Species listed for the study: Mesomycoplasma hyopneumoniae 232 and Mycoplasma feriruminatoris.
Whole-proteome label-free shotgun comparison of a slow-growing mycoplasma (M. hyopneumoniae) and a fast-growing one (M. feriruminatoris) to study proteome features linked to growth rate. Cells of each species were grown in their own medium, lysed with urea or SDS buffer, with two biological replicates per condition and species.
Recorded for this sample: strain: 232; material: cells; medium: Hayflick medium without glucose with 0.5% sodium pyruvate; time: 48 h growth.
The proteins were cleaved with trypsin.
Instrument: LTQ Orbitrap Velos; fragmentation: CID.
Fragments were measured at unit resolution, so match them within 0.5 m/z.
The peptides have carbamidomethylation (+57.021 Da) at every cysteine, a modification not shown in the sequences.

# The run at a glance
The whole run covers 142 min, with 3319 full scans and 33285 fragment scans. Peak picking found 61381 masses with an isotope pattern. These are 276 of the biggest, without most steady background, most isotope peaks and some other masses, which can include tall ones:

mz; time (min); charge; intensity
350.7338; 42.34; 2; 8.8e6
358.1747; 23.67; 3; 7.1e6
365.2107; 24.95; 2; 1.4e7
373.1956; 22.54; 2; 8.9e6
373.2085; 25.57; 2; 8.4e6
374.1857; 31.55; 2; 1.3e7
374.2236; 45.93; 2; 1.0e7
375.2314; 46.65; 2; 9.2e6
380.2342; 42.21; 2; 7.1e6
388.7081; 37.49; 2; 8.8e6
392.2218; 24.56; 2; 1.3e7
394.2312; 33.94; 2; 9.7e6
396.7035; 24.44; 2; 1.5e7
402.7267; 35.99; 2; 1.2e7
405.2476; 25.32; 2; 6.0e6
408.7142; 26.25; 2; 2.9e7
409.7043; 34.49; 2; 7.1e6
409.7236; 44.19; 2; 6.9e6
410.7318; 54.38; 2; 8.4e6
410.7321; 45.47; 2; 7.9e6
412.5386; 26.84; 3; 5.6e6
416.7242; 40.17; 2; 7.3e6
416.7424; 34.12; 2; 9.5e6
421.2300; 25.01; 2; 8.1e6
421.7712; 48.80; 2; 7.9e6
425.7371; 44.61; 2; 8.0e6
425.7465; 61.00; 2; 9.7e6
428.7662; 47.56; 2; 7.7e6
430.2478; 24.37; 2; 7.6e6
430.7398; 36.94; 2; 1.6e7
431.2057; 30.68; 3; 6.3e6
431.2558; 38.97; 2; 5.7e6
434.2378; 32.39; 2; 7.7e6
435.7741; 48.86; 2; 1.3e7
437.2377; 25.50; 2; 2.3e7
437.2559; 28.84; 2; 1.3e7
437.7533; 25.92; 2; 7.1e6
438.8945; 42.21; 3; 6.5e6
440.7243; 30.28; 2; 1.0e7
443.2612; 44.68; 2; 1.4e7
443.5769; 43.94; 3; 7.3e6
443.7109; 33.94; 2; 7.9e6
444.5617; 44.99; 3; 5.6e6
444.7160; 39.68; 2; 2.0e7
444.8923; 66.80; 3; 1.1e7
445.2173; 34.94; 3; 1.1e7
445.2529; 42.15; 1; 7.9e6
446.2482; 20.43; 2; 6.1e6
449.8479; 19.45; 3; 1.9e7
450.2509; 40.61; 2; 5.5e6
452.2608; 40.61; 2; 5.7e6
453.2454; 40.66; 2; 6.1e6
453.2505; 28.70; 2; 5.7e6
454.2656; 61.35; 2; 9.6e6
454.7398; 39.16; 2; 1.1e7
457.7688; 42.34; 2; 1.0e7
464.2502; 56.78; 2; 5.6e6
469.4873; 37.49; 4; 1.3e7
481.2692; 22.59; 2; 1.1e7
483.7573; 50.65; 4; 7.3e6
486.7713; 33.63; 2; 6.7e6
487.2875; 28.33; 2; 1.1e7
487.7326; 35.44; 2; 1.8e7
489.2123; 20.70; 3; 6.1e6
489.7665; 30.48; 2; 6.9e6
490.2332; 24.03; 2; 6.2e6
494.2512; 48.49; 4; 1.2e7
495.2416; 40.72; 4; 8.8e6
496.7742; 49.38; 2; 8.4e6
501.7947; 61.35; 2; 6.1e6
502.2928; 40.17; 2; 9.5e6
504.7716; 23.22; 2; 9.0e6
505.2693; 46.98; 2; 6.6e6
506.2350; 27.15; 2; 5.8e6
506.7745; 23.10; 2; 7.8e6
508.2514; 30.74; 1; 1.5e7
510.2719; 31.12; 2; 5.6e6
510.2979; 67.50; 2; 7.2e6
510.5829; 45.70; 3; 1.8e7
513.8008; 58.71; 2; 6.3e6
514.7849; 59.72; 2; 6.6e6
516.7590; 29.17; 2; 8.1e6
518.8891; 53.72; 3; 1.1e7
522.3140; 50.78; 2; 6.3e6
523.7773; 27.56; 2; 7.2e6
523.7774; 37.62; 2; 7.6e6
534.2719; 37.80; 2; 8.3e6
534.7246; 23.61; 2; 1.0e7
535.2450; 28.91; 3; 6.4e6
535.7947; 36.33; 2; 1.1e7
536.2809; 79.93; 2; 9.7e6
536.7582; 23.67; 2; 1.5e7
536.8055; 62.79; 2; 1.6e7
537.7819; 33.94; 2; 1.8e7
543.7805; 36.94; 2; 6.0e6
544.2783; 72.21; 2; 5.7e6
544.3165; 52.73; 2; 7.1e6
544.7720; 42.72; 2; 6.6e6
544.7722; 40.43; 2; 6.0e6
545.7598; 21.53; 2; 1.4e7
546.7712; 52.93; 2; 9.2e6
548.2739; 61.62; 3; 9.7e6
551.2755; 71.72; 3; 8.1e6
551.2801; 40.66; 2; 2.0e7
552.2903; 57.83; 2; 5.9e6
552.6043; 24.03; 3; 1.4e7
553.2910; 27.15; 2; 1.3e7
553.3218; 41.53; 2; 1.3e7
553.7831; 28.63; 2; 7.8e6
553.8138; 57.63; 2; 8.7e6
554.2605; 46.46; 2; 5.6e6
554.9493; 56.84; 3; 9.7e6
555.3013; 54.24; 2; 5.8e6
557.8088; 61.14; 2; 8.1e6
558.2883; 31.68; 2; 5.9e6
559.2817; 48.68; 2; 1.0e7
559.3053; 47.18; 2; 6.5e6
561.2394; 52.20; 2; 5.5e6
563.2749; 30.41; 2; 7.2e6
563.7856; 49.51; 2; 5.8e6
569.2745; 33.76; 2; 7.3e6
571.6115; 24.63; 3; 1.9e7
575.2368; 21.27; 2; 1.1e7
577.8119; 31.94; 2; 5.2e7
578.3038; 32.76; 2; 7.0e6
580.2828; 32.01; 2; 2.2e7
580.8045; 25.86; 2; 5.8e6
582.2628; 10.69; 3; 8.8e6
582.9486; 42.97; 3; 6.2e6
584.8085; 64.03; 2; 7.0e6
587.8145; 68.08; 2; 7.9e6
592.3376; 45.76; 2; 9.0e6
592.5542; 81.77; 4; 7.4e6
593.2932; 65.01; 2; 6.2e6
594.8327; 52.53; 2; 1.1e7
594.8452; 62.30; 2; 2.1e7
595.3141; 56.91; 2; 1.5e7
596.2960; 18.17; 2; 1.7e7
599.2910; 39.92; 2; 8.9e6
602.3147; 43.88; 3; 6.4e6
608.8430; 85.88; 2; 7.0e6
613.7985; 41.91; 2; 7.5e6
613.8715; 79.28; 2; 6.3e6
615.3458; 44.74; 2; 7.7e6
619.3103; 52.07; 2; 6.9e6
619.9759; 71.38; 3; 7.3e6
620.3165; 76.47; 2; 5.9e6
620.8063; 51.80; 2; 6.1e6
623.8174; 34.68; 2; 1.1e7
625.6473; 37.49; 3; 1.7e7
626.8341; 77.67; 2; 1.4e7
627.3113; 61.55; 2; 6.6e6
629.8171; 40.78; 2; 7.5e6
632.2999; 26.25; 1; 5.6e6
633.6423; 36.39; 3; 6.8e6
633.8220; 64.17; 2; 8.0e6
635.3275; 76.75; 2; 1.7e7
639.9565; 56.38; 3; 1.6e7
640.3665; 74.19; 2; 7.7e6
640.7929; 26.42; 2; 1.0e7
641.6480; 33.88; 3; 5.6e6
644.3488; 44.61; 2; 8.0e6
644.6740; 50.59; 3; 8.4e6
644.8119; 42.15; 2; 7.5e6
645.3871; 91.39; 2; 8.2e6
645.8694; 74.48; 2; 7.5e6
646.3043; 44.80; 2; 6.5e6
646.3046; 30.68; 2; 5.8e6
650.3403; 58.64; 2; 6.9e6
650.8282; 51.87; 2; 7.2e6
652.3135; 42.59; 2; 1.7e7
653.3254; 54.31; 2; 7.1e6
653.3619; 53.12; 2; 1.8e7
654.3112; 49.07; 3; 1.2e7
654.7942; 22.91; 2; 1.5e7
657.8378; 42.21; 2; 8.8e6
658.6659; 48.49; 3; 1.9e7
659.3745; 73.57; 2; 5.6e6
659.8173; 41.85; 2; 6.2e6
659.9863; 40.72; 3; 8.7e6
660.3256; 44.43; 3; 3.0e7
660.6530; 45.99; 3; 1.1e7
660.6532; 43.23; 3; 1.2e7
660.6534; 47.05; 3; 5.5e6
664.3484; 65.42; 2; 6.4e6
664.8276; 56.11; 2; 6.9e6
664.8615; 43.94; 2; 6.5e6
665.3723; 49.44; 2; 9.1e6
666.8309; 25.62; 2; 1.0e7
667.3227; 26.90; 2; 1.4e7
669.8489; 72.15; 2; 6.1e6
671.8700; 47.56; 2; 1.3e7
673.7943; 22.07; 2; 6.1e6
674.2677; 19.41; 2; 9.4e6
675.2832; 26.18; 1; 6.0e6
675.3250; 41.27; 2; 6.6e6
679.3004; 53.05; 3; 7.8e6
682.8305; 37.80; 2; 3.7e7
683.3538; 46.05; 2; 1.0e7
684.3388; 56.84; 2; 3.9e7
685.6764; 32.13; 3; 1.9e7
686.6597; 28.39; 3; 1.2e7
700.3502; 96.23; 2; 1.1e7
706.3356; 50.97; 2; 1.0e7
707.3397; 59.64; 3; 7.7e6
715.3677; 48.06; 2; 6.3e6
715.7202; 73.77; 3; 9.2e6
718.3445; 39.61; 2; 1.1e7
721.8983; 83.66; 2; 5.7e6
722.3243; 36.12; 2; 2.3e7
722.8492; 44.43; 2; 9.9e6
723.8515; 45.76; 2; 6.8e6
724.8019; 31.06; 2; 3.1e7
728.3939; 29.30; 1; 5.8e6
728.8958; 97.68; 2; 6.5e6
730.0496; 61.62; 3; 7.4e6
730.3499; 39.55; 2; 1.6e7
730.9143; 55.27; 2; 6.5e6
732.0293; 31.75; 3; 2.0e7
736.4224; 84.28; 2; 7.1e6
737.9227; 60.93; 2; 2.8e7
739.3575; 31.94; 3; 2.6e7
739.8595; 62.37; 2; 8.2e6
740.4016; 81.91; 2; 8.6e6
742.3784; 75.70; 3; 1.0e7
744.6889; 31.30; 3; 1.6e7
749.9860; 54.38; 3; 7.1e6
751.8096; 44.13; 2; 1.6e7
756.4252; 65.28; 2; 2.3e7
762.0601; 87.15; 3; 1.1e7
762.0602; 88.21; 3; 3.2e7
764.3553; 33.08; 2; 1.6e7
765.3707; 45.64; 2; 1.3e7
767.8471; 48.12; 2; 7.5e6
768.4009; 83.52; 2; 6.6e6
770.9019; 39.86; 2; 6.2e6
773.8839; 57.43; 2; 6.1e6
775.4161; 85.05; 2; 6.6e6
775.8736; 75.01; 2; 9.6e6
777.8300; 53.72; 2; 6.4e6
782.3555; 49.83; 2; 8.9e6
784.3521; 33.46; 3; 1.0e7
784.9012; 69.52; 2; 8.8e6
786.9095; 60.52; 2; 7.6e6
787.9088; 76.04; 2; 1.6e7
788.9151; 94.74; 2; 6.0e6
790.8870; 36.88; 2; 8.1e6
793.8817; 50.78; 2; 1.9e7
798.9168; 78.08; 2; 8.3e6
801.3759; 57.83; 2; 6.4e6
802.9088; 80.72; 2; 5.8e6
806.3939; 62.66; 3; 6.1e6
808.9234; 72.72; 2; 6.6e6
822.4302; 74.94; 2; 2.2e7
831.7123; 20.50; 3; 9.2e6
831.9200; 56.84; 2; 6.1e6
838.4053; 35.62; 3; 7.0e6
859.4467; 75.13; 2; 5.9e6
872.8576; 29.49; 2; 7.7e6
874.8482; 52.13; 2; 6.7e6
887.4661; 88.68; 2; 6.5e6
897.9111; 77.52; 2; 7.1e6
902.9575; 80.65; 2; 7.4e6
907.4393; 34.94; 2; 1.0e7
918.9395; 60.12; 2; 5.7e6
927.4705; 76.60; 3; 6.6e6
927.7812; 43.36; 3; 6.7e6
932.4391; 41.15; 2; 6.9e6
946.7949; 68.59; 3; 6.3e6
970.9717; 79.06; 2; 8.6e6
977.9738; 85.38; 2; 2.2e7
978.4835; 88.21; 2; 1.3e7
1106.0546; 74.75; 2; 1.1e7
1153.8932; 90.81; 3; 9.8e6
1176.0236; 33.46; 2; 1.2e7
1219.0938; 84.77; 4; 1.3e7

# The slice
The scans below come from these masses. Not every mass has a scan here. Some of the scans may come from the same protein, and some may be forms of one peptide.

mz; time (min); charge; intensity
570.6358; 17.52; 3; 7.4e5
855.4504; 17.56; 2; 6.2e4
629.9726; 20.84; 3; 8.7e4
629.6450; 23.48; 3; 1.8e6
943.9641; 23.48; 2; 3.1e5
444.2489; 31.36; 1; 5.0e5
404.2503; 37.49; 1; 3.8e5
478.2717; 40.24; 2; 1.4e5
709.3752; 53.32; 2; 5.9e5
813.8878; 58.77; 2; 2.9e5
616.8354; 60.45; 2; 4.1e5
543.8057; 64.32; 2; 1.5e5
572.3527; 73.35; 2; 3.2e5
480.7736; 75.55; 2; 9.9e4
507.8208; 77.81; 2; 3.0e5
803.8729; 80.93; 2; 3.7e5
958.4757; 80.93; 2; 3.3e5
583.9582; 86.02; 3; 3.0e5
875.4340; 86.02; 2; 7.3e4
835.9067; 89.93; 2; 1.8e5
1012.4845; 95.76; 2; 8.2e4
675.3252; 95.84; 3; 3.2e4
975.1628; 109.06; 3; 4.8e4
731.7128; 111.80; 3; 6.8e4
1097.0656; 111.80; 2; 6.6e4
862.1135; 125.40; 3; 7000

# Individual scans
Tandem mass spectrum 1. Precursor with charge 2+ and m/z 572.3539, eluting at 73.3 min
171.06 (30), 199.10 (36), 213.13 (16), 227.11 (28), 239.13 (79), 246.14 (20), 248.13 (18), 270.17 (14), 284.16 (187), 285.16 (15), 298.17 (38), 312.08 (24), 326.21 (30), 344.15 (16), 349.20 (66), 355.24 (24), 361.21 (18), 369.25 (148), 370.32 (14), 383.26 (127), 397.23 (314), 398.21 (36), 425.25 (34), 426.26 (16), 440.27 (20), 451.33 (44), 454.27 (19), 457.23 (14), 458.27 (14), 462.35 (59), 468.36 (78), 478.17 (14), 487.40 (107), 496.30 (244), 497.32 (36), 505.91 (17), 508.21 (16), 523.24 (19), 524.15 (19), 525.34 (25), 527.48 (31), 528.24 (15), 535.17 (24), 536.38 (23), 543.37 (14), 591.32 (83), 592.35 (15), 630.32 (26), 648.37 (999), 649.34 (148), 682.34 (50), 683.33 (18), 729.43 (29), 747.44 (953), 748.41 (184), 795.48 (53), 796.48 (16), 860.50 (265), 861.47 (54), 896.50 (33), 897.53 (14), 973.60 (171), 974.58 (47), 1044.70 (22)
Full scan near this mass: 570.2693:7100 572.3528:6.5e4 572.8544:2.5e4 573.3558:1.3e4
Peptide call: VALIVGELTTK - almost certain, 99%
Assignments:
ion	m/z
y2	248.13
y3	349.20
y4	462.35
y5	591.32
y6	648.37
y7	747.44
y8	860.50
y9	973.60
y9²⁺	487.40
y10	1044.70
b2	171.06
b3	284.16
b4	397.23
b5	496.30
b7	682.34
b8	795.48
b9	896.50
y6-H2O	630.32
y7-H2O	729.43
a4	369.25
a5	468.36
a6	525.34
b4+i	398.21
b5+i	497.32
y5+i	592.35
y6+i	649.34
b7+i	683.33
y7+i	748.41
b8+i	796.48
y8+i	861.47
b9+i	897.53
y9+i	974.58

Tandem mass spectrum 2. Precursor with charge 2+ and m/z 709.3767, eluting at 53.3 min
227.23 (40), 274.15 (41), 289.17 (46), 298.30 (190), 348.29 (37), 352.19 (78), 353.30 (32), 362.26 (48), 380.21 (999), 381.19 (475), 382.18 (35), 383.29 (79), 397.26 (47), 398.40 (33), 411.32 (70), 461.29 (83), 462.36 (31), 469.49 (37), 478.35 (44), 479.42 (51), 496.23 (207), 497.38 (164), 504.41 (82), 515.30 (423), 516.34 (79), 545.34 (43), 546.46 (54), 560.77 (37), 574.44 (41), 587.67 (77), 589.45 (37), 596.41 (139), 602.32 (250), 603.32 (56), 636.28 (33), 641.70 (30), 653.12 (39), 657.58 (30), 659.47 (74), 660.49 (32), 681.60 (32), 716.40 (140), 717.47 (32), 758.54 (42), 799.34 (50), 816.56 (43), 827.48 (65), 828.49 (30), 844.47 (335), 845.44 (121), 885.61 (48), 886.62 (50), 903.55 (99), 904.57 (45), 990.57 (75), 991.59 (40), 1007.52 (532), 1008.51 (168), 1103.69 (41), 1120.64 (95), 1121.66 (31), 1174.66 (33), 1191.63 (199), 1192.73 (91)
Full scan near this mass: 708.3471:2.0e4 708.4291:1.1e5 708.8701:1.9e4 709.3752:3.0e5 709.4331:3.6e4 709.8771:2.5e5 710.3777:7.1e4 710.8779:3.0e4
Peptide call: IIAIYQNSPENR - almost certain, 99%
Assignments:
ion	m/z
y2	289.17
y4	515.30
y5	602.32
y6	716.40
y7	844.47
y8	1007.52
y8²⁺	504.41
y9	1120.64
y10	1191.63
y10²⁺	596.41
b2	227.23
b3	298.30
b4	411.32
b5	574.44
b7	816.56
b8	903.55
y7-NH3	827.48
y8-NH3	990.57
y10-NH3	1174.66
b8-H2O	885.61
b8-NH3	886.62
a4	383.29
a5	546.46
y4+i	516.34
y5+i	603.32
y6+i	717.47
y7-NH3+i	828.49
y7+i	845.44
b8+i	904.57
y8-NH3+i	991.59
y8+i	1008.51
y9+i	1121.66
y10+i	1192.73

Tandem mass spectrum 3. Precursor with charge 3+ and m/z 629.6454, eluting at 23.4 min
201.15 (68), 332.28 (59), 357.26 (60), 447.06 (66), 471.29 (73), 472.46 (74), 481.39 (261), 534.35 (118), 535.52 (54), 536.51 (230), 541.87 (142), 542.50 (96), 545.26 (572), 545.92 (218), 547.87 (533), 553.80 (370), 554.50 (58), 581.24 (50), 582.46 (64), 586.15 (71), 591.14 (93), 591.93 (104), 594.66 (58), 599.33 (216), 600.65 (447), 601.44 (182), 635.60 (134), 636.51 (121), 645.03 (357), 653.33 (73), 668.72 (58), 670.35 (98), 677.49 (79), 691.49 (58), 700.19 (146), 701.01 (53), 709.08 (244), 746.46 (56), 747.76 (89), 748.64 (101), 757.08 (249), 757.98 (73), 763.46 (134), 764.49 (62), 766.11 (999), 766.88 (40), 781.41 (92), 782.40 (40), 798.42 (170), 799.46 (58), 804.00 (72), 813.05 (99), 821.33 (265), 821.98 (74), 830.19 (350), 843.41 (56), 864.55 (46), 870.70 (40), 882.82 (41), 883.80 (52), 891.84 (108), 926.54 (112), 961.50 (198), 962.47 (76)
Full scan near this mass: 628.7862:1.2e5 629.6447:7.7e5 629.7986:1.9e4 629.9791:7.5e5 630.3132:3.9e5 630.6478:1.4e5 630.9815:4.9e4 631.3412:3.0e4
Peptide call: DLQNQAQKPTQTSDQGK - almost certain, 99%
Assignments:
ion	m/z
y3	332.28
y5	534.35
y7	763.46
y8	864.55
y9	961.50
y9²⁺	481.39
y10²⁺	545.26
y12²⁺	645.03
y13²⁺	709.08
y14²⁺	766.11
y15²⁺	830.19
b3	357.26
b4	471.29
b5	599.33
b6	670.35
b7	798.42
b8	926.54
b12²⁺	677.49
y7-NH3	746.46
y10-H2O²⁺	536.51
y14-H2O²⁺	757.08
b6-NH3	653.33
b7-NH3	781.41
a2	201.15
y15³⁺ or b10-H2O²⁺	553.80
y5+i	535.52
y7+i	764.49
b7-NH3+i	782.40
b7+i	799.46
y9+i	962.47

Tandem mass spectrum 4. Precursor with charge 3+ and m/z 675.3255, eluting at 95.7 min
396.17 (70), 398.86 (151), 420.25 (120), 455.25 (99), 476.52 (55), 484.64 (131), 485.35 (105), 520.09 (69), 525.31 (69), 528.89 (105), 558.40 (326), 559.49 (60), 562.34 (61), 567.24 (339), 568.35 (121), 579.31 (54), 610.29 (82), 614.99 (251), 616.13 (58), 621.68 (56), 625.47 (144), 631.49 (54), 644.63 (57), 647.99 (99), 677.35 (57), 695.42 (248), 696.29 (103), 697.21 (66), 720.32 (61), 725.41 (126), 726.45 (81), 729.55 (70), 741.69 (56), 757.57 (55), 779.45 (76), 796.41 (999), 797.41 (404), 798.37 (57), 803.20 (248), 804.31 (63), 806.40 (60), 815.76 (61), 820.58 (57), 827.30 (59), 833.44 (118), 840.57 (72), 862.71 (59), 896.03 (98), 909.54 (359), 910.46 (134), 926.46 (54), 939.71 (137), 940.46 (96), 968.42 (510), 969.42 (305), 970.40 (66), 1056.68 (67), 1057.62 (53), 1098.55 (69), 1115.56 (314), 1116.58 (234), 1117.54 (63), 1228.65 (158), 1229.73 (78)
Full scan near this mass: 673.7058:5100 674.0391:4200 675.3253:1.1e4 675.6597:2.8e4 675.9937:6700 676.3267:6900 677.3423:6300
Peptide call: NPALEAENEFITQFDASK - almost certain, 99%
Assignments:
ion	m/z
y4	420.25
y5	567.24
y6	695.42
y7	796.41
y7²⁺	398.86
y8	909.54
y8²⁺	455.25
y9	1056.68
y9²⁺	528.89
b4	396.17
b5	525.31
b7	725.41
b9	968.42
b9²⁺	484.64
b10	1115.56
b10²⁺	558.40
b11	1228.65
b11²⁺	614.99
b13²⁺	729.55
b14²⁺	803.20
b16²⁺	896.03
b17²⁺	939.71
y6-H2O	677.35
y7-NH3	779.45
b6-NH3	579.31
b10-NH3	1098.55
y5+i	568.35
y6+i	696.29
y7+i	797.41
y8+i	910.46
b9+i	969.42
y9+i	1057.62
b10+i	1116.58
b11+i	1229.73

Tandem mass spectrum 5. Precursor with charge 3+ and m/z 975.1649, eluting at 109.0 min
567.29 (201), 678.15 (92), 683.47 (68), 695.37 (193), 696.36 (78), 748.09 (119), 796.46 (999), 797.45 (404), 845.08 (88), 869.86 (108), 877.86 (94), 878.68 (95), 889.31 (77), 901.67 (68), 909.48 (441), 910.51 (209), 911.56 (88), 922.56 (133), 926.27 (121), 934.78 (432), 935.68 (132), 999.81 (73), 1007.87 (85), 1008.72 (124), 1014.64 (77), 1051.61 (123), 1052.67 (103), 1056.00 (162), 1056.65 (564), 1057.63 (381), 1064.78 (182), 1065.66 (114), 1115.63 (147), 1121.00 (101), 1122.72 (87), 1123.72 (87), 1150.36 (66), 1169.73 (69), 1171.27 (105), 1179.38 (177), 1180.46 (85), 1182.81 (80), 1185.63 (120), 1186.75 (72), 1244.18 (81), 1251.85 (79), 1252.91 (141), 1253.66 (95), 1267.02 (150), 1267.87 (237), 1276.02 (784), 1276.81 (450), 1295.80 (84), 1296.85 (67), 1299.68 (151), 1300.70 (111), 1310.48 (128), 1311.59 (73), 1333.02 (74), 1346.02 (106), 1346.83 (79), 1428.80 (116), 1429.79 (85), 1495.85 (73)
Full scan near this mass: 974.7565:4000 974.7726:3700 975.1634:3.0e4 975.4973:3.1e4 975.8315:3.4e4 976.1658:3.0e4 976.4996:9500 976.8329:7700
Against scan 4, this peptide measures about 899.52 Da heavier. Shared peaks include that scan's y5, y6, y7, y8 and y9. Moved by the same mass, divided by the ion's charge: scan 4's b4 to 1295.80 (b12 here), b9²⁺ to 934.78 (b17²⁺ here), b11²⁺ to 1064.78 (b19²⁺ here), b13²⁺ to 1179.38 (b21²⁺ here), b14²⁺ to 1252.91 (b22²⁺ here).
Peptide call: LFLPVDSKNPALEAENEFITQFDASK - almost certain, 99%
Assignments:
ion	m/z
y5	567.29
y6	695.37
y7	796.46
y8	909.48
y9	1056.65
y10	1185.63
y11	1299.68
y12	1428.80
y23²⁺	1276.02
b9	1014.64
b11	1182.81
b12	1295.80
b14	1495.85
b16²⁺	869.86
b17²⁺	934.78
b19²⁺	1064.78
b21²⁺	1179.38
b22²⁺	1252.91
b23²⁺	1310.48
b24²⁺	1346.02
y6+i	696.36
y7+i	797.45
y8+i	910.51
y9+i	1057.63
y10+i	1186.75
b12+i	1296.85
y11+i	1300.70
y12+i	1429.79

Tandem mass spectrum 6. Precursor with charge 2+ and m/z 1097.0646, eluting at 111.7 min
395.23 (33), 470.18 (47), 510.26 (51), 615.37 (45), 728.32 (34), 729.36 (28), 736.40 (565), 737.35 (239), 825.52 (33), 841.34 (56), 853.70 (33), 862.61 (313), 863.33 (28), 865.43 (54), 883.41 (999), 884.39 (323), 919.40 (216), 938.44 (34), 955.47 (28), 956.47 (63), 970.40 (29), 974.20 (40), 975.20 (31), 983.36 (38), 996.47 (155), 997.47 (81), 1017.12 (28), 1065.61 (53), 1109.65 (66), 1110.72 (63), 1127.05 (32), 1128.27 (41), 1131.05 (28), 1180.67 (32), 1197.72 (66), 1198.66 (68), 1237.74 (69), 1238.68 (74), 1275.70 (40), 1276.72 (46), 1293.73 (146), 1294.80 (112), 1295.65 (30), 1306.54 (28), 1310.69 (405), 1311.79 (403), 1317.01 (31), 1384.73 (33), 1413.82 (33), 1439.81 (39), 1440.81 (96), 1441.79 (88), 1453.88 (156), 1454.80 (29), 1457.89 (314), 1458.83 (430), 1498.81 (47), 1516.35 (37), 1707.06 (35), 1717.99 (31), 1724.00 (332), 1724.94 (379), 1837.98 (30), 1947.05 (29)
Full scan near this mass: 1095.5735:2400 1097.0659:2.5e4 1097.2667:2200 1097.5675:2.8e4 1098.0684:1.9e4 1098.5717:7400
Peptide call: DIQLPQNFQLIFPEDFTK - almost certain, 99%
Assignments:
ion	m/z
y3	395.23
y4	510.26
y6	736.40
y7	883.41
y8	996.47
y9	1109.65
y10	1237.74
y11	1384.73
y12	1498.81
y14	1724.00
y14²⁺	862.61
y15²⁺	919.40
y16²⁺	983.36
b4	470.18
b8	956.47
b10	1197.72
b11	1310.69
b12	1457.89
y7-H2O	865.43
y16-H2O	1947.05
b8-H2O	938.44
b10-NH3	1180.67
b11-NH3	1293.73
b12-H2O	1439.81
b12-NH3	1440.81
y6+i	737.35
y7+i	884.39
y8+i	997.47
b11-NH3+i	1294.80
b11+i	1311.79
b12-NH3+i	1441.79
y14+i	1724.94

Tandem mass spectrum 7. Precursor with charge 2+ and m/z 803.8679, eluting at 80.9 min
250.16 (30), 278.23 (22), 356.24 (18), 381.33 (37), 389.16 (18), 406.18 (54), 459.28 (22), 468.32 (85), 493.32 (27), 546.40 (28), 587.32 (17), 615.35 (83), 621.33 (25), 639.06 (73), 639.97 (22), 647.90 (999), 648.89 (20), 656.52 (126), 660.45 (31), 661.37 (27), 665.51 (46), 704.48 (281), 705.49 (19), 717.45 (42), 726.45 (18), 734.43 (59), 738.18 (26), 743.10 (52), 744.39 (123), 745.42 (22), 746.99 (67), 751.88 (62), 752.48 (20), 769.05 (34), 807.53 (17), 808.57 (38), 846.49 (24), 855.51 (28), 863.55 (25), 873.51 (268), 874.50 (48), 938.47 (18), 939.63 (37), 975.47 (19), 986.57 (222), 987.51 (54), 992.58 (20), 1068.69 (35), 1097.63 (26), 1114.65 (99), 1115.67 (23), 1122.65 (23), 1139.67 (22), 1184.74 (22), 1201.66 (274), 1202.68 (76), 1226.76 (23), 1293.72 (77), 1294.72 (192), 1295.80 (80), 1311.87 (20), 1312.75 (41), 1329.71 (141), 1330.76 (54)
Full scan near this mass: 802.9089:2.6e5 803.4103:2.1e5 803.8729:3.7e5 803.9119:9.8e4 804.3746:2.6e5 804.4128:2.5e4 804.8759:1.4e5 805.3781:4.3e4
Peptide call: NYQSQLEEFSSFK - highly likely, 90%
Assignments:
ion	m/z
y3	381.33
y4	468.32
y5	615.35
y6	744.39
y7	873.51
y8	986.57
y9	1114.65
y10	1201.66
y11	1329.71
y11²⁺	665.51
y12²⁺	746.99
b2	278.23
b3	406.18
b4	493.32
b5	621.33
b6	734.43
b7	863.55
b8	992.58
b9	1139.67
y6-H2O	726.45
y7-H2O	855.51
y9-NH3	1097.63
y11-NH3	1312.75
y11-H2O²⁺	656.52
b6-NH3	717.45
b7-NH3	846.49
b8-NH3	975.47
b9-NH3	1122.65
a2	250.16
y6+i	745.42
y7+i	874.50
y8+i	987.51
y9+i	1115.67
y10+i	1202.68
y11+i	1330.76

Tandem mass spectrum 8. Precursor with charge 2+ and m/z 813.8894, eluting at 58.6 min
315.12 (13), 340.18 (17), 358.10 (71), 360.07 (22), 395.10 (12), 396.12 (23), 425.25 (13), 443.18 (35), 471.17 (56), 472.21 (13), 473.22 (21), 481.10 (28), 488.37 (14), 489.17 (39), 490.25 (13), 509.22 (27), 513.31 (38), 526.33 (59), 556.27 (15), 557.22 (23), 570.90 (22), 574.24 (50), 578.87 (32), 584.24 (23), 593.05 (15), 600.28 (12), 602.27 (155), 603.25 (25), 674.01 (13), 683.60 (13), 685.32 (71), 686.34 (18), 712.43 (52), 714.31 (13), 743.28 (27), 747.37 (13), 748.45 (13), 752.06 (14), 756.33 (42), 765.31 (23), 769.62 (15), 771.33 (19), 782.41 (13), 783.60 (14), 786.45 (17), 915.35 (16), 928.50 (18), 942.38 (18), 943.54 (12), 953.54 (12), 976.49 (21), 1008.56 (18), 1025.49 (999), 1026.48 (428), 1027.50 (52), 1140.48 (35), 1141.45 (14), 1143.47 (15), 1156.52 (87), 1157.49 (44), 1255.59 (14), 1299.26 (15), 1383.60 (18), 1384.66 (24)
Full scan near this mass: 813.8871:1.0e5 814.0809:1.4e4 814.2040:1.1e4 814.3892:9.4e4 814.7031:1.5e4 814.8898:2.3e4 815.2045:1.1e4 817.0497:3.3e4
Peptide call: LEDLMPENPSEQPK - almost certain, 99%
Assignments:
ion	m/z
y6	685.32
y9	1025.49
y9²⁺	513.31
y10	1156.52
y10²⁺	578.87
y12	1384.66
b3	358.10
b4	471.17
b5	602.27
b12	1383.60
b5-H2O	584.24
a4	443.18
a5	574.24
b4+i	472.21
b5+i	603.25
y6+i	686.34
y9+i	1026.48
y10+i	1157.49

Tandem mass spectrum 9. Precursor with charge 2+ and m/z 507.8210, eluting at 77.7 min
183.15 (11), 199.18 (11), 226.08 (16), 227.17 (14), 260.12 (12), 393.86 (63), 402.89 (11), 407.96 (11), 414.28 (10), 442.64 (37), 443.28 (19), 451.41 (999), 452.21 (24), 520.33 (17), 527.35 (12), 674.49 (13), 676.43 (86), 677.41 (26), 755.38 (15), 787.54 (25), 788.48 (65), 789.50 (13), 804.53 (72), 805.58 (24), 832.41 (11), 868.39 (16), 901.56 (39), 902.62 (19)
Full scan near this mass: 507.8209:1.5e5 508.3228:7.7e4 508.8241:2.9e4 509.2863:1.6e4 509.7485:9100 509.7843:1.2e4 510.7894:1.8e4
Peptide call: IPQGVFLLK - almost certain, 99%
Assignments:
ion	m/z
y6	676.43
y7	804.53
y8	901.56
y8²⁺	451.41
b7	755.38
y7-NH3	787.54
y6+i	677.41
y7+i	805.58
y8+i	902.62

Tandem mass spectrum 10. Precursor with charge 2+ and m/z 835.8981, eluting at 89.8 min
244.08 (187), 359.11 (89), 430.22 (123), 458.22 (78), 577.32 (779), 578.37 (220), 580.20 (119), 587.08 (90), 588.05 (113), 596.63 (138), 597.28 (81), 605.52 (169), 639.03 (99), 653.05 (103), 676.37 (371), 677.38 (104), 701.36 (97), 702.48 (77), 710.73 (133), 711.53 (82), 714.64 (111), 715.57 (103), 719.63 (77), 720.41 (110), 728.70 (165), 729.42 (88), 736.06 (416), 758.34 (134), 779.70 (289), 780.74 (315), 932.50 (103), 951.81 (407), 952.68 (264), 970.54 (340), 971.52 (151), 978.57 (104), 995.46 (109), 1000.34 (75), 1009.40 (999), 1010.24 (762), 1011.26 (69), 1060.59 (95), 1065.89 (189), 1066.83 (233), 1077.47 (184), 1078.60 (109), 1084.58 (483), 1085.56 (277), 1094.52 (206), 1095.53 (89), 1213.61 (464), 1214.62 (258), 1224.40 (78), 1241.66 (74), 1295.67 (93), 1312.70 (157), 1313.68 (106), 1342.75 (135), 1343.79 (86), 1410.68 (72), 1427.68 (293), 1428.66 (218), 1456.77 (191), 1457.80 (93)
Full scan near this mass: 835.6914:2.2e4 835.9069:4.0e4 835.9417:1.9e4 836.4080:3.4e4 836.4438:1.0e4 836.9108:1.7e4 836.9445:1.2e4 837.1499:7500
Peptide call: ITNEENFFVFADPK - highly likely, 90%
Assignments:
ion	m/z
y2	244.08
y3	359.11
y4	430.22
y5	577.32
y6	676.37
y8	970.54
y9	1084.58
y10	1213.61
y11	1342.75
y12	1456.77
b4	458.22
b6	701.36
b8	995.46
b9	1094.52
b10	1241.66
b11	1312.70
b12	1427.68
b9-NH3	1077.47
b11-NH3	1295.67
b12-NH3	1410.68
y5+i	578.37
y6+i	677.38
y8+i	971.52
b9-NH3+i	1078.60
y9+i	1085.56
b9+i	1095.53
y10+i	1214.62
b11+i	1313.68
y11+i	1343.79
b12+i	1428.66
y12+i	1457.80

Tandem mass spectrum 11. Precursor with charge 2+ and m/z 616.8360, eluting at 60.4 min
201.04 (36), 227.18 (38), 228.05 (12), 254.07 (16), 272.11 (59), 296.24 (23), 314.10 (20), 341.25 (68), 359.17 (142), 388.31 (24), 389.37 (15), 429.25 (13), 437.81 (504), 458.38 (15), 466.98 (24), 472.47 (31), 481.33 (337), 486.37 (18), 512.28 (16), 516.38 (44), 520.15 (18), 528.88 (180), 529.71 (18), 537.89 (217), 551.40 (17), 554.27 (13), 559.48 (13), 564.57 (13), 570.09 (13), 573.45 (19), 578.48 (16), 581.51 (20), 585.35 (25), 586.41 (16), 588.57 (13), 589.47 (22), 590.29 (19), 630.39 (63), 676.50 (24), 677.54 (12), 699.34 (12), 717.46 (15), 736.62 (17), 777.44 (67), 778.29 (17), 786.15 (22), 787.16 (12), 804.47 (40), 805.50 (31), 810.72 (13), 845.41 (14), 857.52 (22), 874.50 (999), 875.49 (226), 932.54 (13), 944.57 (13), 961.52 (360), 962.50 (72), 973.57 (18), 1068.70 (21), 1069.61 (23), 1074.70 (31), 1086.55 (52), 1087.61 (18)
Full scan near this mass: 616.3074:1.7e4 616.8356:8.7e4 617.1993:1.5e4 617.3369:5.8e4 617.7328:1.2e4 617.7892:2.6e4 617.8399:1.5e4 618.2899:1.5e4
Peptide call: SALSPFNQQIK - almost certain, 99%
Assignments:
ion	m/z
y3	388.31
y4	516.38
y5	630.39
y6	777.44
y7	874.50
y7²⁺	437.81
y8	961.52
y8²⁺	481.33
y9	1074.70
y9²⁺	537.89
b3	272.11
b4	359.17
b10	1086.55
y7-NH3	857.52
y9-H2O²⁺	528.88
b4-H2O	341.25
b6-H2O	585.35
b10-H2O	1068.70
b10-NH3	1069.61
y6+i	778.29
y7+i	875.49
y8+i	962.50
b10+i	1087.61

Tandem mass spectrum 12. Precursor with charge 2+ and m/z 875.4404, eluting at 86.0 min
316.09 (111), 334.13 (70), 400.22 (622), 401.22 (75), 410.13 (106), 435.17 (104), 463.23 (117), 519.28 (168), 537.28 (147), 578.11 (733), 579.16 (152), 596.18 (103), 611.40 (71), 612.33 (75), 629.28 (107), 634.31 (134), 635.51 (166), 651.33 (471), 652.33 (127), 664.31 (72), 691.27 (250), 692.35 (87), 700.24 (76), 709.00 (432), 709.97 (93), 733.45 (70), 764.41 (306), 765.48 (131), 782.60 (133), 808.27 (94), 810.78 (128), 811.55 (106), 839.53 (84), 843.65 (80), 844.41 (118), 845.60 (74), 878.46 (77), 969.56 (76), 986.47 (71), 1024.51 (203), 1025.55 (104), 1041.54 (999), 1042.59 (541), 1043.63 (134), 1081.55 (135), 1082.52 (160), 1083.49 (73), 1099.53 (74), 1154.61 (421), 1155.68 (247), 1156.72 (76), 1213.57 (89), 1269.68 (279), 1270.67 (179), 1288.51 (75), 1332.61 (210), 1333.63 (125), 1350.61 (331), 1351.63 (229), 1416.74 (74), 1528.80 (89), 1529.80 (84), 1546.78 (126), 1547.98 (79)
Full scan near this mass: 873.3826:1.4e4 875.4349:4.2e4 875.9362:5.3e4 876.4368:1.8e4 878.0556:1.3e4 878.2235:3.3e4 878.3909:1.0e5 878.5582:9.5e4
Peptide call: EGFFDLYNINHPVGK - highly likely, 90%
Assignments:
ion	m/z
y4	400.22
y5	537.28
y6	651.33
y7	764.41
y8	878.46
y9	1041.54
y10	1154.61
y11	1269.68
y11²⁺	635.51
y12	1416.74
y12²⁺	709.00
y13²⁺	782.60
b3	334.13
b5	596.18
b8	986.47
b9	1099.53
b10	1213.57
b11	1350.61
y5-H2O	519.28
y6-NH3	634.31
y9-NH3	1024.51
b3-H2O	316.09
b4-H2O	463.23
b6-H2O	691.27
b9-H2O	1081.55
b9-NH3	1082.52
b11-H2O	1332.61
a7	844.41
b5-H2O or y10²⁺	578.11
b13 or y13-NH3	1546.78
y4+i	401.22
y6+i	652.33
b6-H2O+i	692.35
y7+i	765.48
y9-NH3+i	1025.55
y9+i	1042.59
b9-NH3+i	1083.49
y10+i	1155.68
y11+i	1270.67
b11-H2O+i	1333.63
b11+i	1351.63

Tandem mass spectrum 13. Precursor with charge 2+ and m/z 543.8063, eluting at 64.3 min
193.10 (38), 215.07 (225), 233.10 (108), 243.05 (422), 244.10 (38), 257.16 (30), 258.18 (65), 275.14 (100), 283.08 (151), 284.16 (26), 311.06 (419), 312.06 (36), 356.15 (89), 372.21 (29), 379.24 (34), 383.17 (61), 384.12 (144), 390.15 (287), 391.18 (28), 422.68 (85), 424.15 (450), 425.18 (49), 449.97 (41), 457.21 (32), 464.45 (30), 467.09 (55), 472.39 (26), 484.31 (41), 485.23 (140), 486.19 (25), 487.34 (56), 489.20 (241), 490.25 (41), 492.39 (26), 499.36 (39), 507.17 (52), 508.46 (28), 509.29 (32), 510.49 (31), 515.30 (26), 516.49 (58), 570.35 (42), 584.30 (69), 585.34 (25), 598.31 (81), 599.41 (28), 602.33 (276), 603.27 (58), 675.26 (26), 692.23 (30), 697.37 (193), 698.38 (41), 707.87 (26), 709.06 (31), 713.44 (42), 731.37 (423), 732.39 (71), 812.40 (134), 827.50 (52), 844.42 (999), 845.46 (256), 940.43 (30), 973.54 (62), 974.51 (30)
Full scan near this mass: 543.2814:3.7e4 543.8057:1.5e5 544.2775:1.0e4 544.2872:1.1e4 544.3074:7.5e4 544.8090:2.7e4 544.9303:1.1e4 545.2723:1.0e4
Peptide call: LEIELVDQK - almost certain, 99%
Assignments:
ion	m/z
y2	275.14
y3	390.15
y4	489.20
y5	602.33
y6	731.37
y7	844.42
y7²⁺	422.68
y8	973.54
b2	243.05
b3	356.15
b4	485.23
b5	598.31
b6	697.37
b7	812.40
b8	940.43
y2-H2O	257.16
y2-NH3	258.18
y3-H2O	372.21
y5-H2O	584.30
y6-H2O	713.44
y7-NH3	827.50
a2	215.07
a4	457.21
a5	570.35
y3+i	391.18
b4+i	486.19
y4+i	490.25
b5+i	599.41
y5+i	603.27
b6+i	698.38
y6+i	732.39
y7+i	845.46
y8+i	974.51

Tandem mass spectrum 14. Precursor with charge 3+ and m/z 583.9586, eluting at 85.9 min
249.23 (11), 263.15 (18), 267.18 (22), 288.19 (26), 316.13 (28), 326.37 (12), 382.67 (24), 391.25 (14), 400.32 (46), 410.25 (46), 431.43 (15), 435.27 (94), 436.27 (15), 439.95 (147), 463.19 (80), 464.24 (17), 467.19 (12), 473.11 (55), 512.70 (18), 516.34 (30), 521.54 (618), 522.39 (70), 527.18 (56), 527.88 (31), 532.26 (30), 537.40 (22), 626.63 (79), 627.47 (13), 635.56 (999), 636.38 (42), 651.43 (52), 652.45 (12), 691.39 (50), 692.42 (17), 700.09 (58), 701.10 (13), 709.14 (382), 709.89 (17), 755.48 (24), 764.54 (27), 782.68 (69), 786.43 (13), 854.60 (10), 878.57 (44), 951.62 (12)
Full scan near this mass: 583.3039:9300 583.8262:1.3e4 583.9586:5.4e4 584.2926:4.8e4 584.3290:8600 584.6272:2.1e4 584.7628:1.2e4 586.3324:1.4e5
Same neutral mass as scan 12, in a different charge state and at about the same time. Recurring here: that scan's y4, y5, y6, y7, y8, y11²⁺, y12²⁺ and y13²⁺.
Peptide call: EGFFDLYNINHPVGK - almost certain, 99%
Assignments:
ion	m/z
y4	400.32
y5	537.40
y6	651.43
y7	764.54
y8	878.57
y8²⁺	439.95
y9²⁺	521.54
y11²⁺	635.56
y12²⁺	709.14
y13²⁺	782.68
b3-H2O	316.13
b4-H2O	463.19
b6-H2O	691.39
b4-H2O+i	464.24
y6+i	652.45
b6-H2O+i	692.42

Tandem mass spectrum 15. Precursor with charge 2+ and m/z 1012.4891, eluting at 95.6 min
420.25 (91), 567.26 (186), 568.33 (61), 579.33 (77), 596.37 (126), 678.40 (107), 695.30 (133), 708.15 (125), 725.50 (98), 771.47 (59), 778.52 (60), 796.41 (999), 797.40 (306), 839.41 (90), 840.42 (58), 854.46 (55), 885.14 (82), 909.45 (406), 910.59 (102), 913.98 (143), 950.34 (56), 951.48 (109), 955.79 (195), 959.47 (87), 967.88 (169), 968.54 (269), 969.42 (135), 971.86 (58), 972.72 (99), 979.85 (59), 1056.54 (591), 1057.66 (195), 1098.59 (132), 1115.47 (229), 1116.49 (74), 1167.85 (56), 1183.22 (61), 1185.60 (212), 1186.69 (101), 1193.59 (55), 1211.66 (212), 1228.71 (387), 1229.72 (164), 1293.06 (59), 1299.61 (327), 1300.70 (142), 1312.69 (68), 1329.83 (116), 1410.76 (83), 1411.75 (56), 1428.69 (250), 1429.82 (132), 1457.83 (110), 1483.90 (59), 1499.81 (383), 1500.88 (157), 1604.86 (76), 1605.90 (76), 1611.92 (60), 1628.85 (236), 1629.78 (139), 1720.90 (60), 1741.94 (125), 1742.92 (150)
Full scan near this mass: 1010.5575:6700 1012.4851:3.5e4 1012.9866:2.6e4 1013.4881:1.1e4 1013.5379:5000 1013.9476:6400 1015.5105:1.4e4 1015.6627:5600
The same neutral mass as scan 4, in a different charge state and at about the same time. Recurring here: scan 4's b10, b11, y4, y5, y6, y7, y8 and y9.
Peptide call: NPALEAENEFITQFDASK - almost certain, 99%
Assignments:
ion	m/z
y4	420.25
y5	567.26
y6	695.30
y7	796.41
y8	909.45
y9	1056.54
y10	1185.60
y11	1299.61
y12	1428.69
y13	1499.81
y14	1628.85
y15	1741.94
y17²⁺	955.79
b6	596.37
b7	725.50
b8	839.41
b9	968.54
b10	1115.47
b11	1228.71
b13	1457.83
b14	1604.86
y6-NH3	678.40
y7-H2O	778.52
y12-H2O	1410.76
b6-NH3	579.33
b9-H2O	950.34
b9-NH3	951.48
b10-NH3	1098.59
b11-NH3	1211.66
b12-NH3	1312.69
y7+i	797.40
b8+i	840.42
y8+i	910.59
b9+i	969.42
y9+i	1057.66
b10+i	1116.49
y10+i	1186.69
b11+i	1229.72
y11+i	1300.70
y12+i	1429.82
y13+i	1500.88
b14+i	1605.90
y14+i	1629.78
y15+i	1742.92

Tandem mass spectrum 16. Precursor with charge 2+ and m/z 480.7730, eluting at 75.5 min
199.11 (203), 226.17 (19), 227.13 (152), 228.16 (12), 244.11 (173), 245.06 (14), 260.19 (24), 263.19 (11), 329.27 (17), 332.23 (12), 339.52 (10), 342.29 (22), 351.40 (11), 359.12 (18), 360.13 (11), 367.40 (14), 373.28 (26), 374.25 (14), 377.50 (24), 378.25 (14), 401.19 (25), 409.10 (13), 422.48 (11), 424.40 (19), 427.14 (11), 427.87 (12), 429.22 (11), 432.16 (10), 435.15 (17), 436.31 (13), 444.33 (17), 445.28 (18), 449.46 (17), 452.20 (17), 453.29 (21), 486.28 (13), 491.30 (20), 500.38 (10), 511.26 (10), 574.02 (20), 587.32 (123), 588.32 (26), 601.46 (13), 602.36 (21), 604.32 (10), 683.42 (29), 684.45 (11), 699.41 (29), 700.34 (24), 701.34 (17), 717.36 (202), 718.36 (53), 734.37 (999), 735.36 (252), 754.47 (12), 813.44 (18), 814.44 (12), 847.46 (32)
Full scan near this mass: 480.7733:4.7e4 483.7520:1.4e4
Peptide call: IIFDLDPK - almost certain, 99%
Assignments:
ion	m/z
y2	244.11
y5	587.32
y6	734.37
y7	847.46
b5	602.36
b6	717.36
y3-NH3	342.29
b6-H2O	699.41
a2	199.11
b2 or y2-NH3	227.13
y5+i	588.32
b6+i	718.36
y6+i	735.36

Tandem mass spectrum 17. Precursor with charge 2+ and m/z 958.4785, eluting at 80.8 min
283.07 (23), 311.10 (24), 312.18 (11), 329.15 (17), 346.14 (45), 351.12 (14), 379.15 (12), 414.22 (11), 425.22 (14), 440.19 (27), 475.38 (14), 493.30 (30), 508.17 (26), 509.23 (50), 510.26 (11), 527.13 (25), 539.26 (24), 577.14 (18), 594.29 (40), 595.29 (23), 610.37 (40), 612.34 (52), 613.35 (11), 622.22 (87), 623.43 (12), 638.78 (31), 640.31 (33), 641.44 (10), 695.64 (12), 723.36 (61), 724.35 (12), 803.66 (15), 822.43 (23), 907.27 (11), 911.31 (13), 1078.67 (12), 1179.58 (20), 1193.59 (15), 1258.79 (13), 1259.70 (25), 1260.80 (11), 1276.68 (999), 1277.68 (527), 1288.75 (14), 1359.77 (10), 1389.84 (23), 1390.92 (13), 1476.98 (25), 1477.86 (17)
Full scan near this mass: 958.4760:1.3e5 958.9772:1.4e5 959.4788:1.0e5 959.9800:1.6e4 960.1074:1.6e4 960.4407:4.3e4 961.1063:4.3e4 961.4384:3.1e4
Peptide call: YFESIPTQQVLANYDK - almost certain, 99%
Assignments:
ion	m/z
y3	425.22
y4	539.26
y5	610.37
y6	723.36
y7	822.43
y11	1276.68
y11²⁺	638.78
y12	1389.84
y13	1476.98
b2	311.10
b3	440.19
b4	527.13
b5	640.31
b10	1193.59
y11-NH3	1259.70
b4-H2O	509.23
b5-H2O	622.22
a2	283.07
a5	612.34
b4-H2O+i	510.26
b5+i	641.44
y6+i	724.35
y11-NH3+i	1260.80
y11+i	1277.68
y12+i	1390.92
y13+i	1477.86

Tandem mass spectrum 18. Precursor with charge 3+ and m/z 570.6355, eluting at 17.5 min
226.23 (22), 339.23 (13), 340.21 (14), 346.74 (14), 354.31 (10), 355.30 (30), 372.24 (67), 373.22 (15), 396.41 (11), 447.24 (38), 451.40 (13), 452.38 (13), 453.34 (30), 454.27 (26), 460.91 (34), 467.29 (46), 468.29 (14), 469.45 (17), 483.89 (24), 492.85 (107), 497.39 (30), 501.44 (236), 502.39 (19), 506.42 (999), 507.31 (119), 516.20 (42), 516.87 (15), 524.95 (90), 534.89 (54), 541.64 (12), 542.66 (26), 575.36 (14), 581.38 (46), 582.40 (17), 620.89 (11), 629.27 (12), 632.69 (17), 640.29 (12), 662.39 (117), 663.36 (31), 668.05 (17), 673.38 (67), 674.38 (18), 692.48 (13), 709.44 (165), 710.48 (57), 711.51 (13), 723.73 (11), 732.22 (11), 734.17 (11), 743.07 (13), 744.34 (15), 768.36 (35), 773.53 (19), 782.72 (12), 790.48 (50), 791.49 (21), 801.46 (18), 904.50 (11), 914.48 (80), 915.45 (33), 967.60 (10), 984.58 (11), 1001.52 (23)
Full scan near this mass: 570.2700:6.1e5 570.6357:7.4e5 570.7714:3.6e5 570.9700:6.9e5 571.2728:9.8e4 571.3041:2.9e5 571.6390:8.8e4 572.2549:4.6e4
Peptide call: KPQVQQPNQSQAQTK - almost certain, 99%
Assignments:
ion	m/z
y4	447.24
y6	662.39
y7	790.48
y9	1001.52
y9²⁺	501.44
b2	226.23
b4	453.34
b5	581.38
b6	709.44
b6²⁺	355.30
b8²⁺	460.91
b9²⁺	524.95
b5+i	582.40
y6+i	663.36
b6+i	710.48

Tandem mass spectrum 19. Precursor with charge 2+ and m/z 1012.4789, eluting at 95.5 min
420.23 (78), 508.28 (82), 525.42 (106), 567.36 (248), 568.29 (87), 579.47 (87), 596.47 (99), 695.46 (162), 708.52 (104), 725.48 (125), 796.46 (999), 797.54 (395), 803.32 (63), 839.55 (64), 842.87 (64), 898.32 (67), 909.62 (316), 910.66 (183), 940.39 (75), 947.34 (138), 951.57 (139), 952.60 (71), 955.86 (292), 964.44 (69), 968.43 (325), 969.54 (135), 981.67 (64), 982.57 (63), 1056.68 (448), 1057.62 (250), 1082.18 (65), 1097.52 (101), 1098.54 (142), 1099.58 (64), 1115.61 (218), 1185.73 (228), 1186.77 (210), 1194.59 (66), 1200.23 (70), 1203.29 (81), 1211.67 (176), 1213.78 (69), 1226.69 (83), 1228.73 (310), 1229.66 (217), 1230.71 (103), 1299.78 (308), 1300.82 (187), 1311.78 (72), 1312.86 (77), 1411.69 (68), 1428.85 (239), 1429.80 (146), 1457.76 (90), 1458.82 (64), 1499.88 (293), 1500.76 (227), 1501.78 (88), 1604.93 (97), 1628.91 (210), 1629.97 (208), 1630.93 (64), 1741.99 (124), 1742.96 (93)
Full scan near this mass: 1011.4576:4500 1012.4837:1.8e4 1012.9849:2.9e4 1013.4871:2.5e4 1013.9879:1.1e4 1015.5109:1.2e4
The same neutral mass as scan 4, in a different charge state and at about the same time. The peaks in common include scan 4's b10, b11, y4, y5, y6, y7, y8 and y9.
Peptide call: NPALEAENEFITQFDASK - highly likely, 90%
Assignments:
ion	m/z
y4	420.23
y5	567.36
y6	695.46
y7	796.46
y8	909.62
y9	1056.68
y10	1185.73
y11	1299.78
y12	1428.85
y13	1499.88
y14	1628.91
y15	1741.99
y17²⁺	955.86
b5	525.42
b6	596.47
b7	725.48
b8	839.55
b9	968.43
b10	1115.61
b11	1228.73
b13	1457.76
b14	1604.93
y12-NH3	1411.69
b5-NH3	508.28
b6-NH3	579.47
b7-NH3	708.52
b9-NH3	951.57
b10-NH3	1098.54
b11-NH3	1211.67
b12-H2O	1311.78
b12-NH3	1312.86
y5+i	568.29
y7+i	797.54
y8+i	910.66
b9-NH3+i	952.60
b9+i	969.54
y9+i	1057.62
b10-NH3+i	1099.58
y10+i	1186.77
b11+i	1229.66
y11+i	1300.82
y12+i	1429.80
b13+i	1458.82
y13+i	1500.76
y14+i	1629.97
y15+i	1742.96

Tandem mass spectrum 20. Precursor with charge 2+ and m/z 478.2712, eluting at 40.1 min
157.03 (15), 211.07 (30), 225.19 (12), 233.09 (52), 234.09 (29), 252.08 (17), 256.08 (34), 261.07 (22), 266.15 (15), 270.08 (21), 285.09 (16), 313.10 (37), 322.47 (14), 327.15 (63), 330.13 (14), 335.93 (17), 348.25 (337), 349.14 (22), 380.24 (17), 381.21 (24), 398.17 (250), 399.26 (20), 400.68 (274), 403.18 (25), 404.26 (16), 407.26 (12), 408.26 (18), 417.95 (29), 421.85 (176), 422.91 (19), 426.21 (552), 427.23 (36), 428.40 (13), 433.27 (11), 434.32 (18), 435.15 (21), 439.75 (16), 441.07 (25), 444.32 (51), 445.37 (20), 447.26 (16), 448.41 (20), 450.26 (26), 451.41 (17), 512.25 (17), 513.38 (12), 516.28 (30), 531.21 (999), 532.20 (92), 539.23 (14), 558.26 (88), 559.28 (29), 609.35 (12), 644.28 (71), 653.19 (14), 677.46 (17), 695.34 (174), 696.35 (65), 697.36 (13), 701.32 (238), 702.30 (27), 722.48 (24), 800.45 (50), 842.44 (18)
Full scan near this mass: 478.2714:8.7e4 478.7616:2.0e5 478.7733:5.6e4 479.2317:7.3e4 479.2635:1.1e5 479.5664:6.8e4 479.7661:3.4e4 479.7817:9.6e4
Peptide call: IFHNPISK - almost certain, 99%
Assignments:
ion	m/z
y2	234.09
y4	444.32
y5	558.26
y6	695.34
y6²⁺	348.25
y7²⁺	421.85
b2	261.07
b3	398.17
b6	722.48
y4-H2O	426.21
a2	233.09
b3+i	399.26
y4+i	445.37
y5+i	559.28
y6+i	696.35

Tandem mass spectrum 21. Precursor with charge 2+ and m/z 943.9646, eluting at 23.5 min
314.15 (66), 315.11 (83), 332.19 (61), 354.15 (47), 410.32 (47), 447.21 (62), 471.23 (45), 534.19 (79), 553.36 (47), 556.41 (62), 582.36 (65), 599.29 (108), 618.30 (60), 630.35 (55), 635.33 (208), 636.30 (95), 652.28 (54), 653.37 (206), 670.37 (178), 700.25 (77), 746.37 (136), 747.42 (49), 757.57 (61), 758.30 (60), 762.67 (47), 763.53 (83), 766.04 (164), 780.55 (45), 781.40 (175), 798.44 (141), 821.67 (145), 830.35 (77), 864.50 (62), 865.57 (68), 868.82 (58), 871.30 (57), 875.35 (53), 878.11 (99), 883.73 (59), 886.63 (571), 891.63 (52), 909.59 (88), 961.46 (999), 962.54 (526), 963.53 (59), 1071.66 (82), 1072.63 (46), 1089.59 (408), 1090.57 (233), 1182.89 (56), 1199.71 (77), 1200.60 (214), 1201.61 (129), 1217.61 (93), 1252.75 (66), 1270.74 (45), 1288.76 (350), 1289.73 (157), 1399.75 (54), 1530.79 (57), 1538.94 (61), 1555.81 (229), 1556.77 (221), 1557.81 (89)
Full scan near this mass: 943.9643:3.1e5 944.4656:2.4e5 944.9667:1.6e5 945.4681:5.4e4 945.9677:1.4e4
The same neutral mass as scan 3, in a different charge state and at about the same time. Recurring here: scan 3's b6, b7, y3, y5, y7, y8, y9 and y14²⁺.
Peptide call: DLQNQAQKPTQTSDQGK - almost certain, 99%
Assignments:
ion	m/z
y3	332.19
y4	447.21
y5	534.19
y6	635.33
y7	763.53
y8	864.50
y9	961.46
y10	1089.59
y11	1217.61
y12	1288.76
y14	1530.79
y14²⁺	766.04
y16²⁺	886.63
b4	471.23
b5	599.29
b6	670.37
b7	798.44
b11	1252.75
b14	1555.81
y3-H2O	314.15
y3-NH3	315.11
y6-NH3	618.30
y7-NH3	746.37
y10-H2O	1071.66
y11-H2O	1199.71
y11-NH3	1200.60
y12-H2O	1270.74
y13-NH3	1399.75
b5-NH3	582.36
b6-H2O	652.28
b6-NH3	653.37
b7-NH3	781.40
y6+i	636.30
y7-NH3+i	747.42
y9+i	962.54
y10+i	1090.57
y11-NH3+i	1201.61
y12+i	1289.73
b14+i	1556.77

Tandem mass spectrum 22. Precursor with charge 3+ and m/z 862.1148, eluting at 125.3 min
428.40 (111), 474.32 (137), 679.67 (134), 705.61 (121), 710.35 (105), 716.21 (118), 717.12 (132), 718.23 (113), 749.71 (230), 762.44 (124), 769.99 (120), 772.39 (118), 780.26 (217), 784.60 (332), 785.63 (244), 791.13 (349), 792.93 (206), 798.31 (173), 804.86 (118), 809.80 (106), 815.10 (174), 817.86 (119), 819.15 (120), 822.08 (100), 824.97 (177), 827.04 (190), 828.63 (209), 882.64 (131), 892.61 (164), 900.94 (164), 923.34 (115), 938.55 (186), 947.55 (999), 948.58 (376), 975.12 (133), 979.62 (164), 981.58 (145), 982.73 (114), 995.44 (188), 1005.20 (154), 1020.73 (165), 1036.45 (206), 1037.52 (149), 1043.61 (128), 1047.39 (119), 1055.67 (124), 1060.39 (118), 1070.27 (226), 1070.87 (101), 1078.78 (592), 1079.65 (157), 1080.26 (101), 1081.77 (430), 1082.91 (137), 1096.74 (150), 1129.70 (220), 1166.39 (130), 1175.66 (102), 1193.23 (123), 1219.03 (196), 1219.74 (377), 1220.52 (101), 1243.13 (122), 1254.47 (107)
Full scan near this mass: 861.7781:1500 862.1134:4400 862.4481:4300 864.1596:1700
Peptide call: VSAGIPAIDLVEN[+0.9840]EDIYFYDLVK - about even, 50% / VSAGIPAIDLVENEDIYFYDLVK picked at isotope +1 - about even, 40%
Either deamidation, or the instrument picked a heavier isotope.
Assignments for the first candidate:
ion	m/z
y4	474.32
y6	784.60
y7	947.55
y9	1175.66
y11²⁺	710.35
y15²⁺	938.55
y18²⁺	1078.78
y22²⁺	1243.13
b5	428.40
b14²⁺	705.61
b17²⁺	900.94
b22²⁺	1219.74
y8-NH3	1043.61
y7+i	948.58

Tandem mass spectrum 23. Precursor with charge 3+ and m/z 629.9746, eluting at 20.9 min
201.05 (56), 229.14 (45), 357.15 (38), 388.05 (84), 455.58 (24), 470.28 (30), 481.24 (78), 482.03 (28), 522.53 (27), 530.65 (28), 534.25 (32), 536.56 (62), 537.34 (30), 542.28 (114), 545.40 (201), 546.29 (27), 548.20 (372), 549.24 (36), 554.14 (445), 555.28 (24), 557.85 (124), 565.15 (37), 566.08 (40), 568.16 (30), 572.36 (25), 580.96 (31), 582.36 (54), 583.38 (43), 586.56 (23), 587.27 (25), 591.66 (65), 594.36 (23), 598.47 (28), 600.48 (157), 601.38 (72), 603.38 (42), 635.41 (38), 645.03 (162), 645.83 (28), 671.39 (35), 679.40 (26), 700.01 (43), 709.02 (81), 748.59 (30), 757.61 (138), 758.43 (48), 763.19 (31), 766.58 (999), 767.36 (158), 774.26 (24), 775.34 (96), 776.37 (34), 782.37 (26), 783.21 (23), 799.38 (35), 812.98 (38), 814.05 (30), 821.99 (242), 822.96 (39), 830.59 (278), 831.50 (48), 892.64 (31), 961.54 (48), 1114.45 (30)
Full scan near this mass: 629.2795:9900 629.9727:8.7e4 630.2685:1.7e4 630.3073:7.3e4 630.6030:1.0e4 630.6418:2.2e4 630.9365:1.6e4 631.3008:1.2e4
Against scan 21, this peptide measures about 0.99 Da heavier. Shared peaks include scan 21's y5, y6 and y9.
Peptide call: DLQN[+0.9840]QAQKPTQTSDQGK - more likely than not, 80% / DLQNQ[+0.9840]AQKPTQTSDQGK - less likely, 15%
These differ only in where the modification sits.
Assignments for the first candidate:
ion	m/z
y5	534.25
y6	635.41
y9	961.54
y10²⁺	545.40
y12²⁺	645.03
y13²⁺	709.02
y14²⁺	766.58
y15²⁺	830.59
y15³⁺	554.14
b2	229.14
b3	357.15
b6	671.39
b7	799.38
y14-H2O²⁺	757.61
y15-H2O³⁺	548.20
b5-H2O	582.36
b7-NH3	782.37
b5 or y11-H2O²⁺	600.48

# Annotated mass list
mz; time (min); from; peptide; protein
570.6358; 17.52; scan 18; KPQVQQPNQSQAQTK; mhp165
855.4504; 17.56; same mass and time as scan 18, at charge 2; KPQVQQPNQSQAQTK; mhp165
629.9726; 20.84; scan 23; DLQN[+0.9840]QAQKPTQTSDQGK (site uncertain); mhp165
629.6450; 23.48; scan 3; DLQNQAQKPTQTSDQGK; mhp165
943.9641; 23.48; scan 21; DLQNQAQKPTQTSDQGK; mhp165
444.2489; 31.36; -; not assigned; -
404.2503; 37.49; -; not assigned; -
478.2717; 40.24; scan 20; IFHNPISK; mhp165
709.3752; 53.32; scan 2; IIAIYQNSPENR; mhp165
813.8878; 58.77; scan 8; LEDLMPENPSEQPK; mhp165
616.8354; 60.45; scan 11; SALSPFNQQIK; mhp165
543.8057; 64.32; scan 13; LEIELVDQK; mhp165
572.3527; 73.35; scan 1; VALIVGELTTK; mhp165
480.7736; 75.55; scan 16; IIFDLDPK; mhp165
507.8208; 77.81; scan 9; IPQGVFLLK; mhp165
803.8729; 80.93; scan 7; NYQSQLEEFSSFK; mhp165
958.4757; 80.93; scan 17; YFESIPTQQVLANYDK; mhp165
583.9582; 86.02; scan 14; EGFFDLYNINHPVGK; mhp165
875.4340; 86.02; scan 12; EGFFDLYNINHPVGK; mhp165
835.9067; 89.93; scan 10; ITNEENFFVFADPK; mhp165
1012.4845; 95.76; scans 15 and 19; NPALEAENEFITQFDASK; mhp165
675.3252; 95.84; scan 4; NPALEAENEFITQFDASK; mhp165
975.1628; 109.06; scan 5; LFLPVDSKNPALEAENEFITQFDASK; mhp165
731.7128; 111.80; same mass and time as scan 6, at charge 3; DIQLPQNFQLIFPEDFTK; mhp165
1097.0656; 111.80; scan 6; DIQLPQNFQLIFPEDFTK; mhp165
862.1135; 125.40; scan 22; VSAGIPAIDLVEN[+0.9840]EDIYFYDLVK (uncertain); mhp165

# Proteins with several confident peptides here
- Scans 1, 2, 3, 4, 5, 6, 7, 8, 9, 10, 11, 12, 13, 14, 15, 16, 17, 18, 19, 20, 21, 22 and 23: 18 peptides of PDxFFG protein (mhp165, Q601N7, Mesomycoplasma hyopneumoniae). These scans cover residues 219-226, 232-247, 250-272, 291-304, 326-343, 352-362, 368-422, 437-447, 458-510, 527-535, 543-550 and 553-565 of its 2047 residues.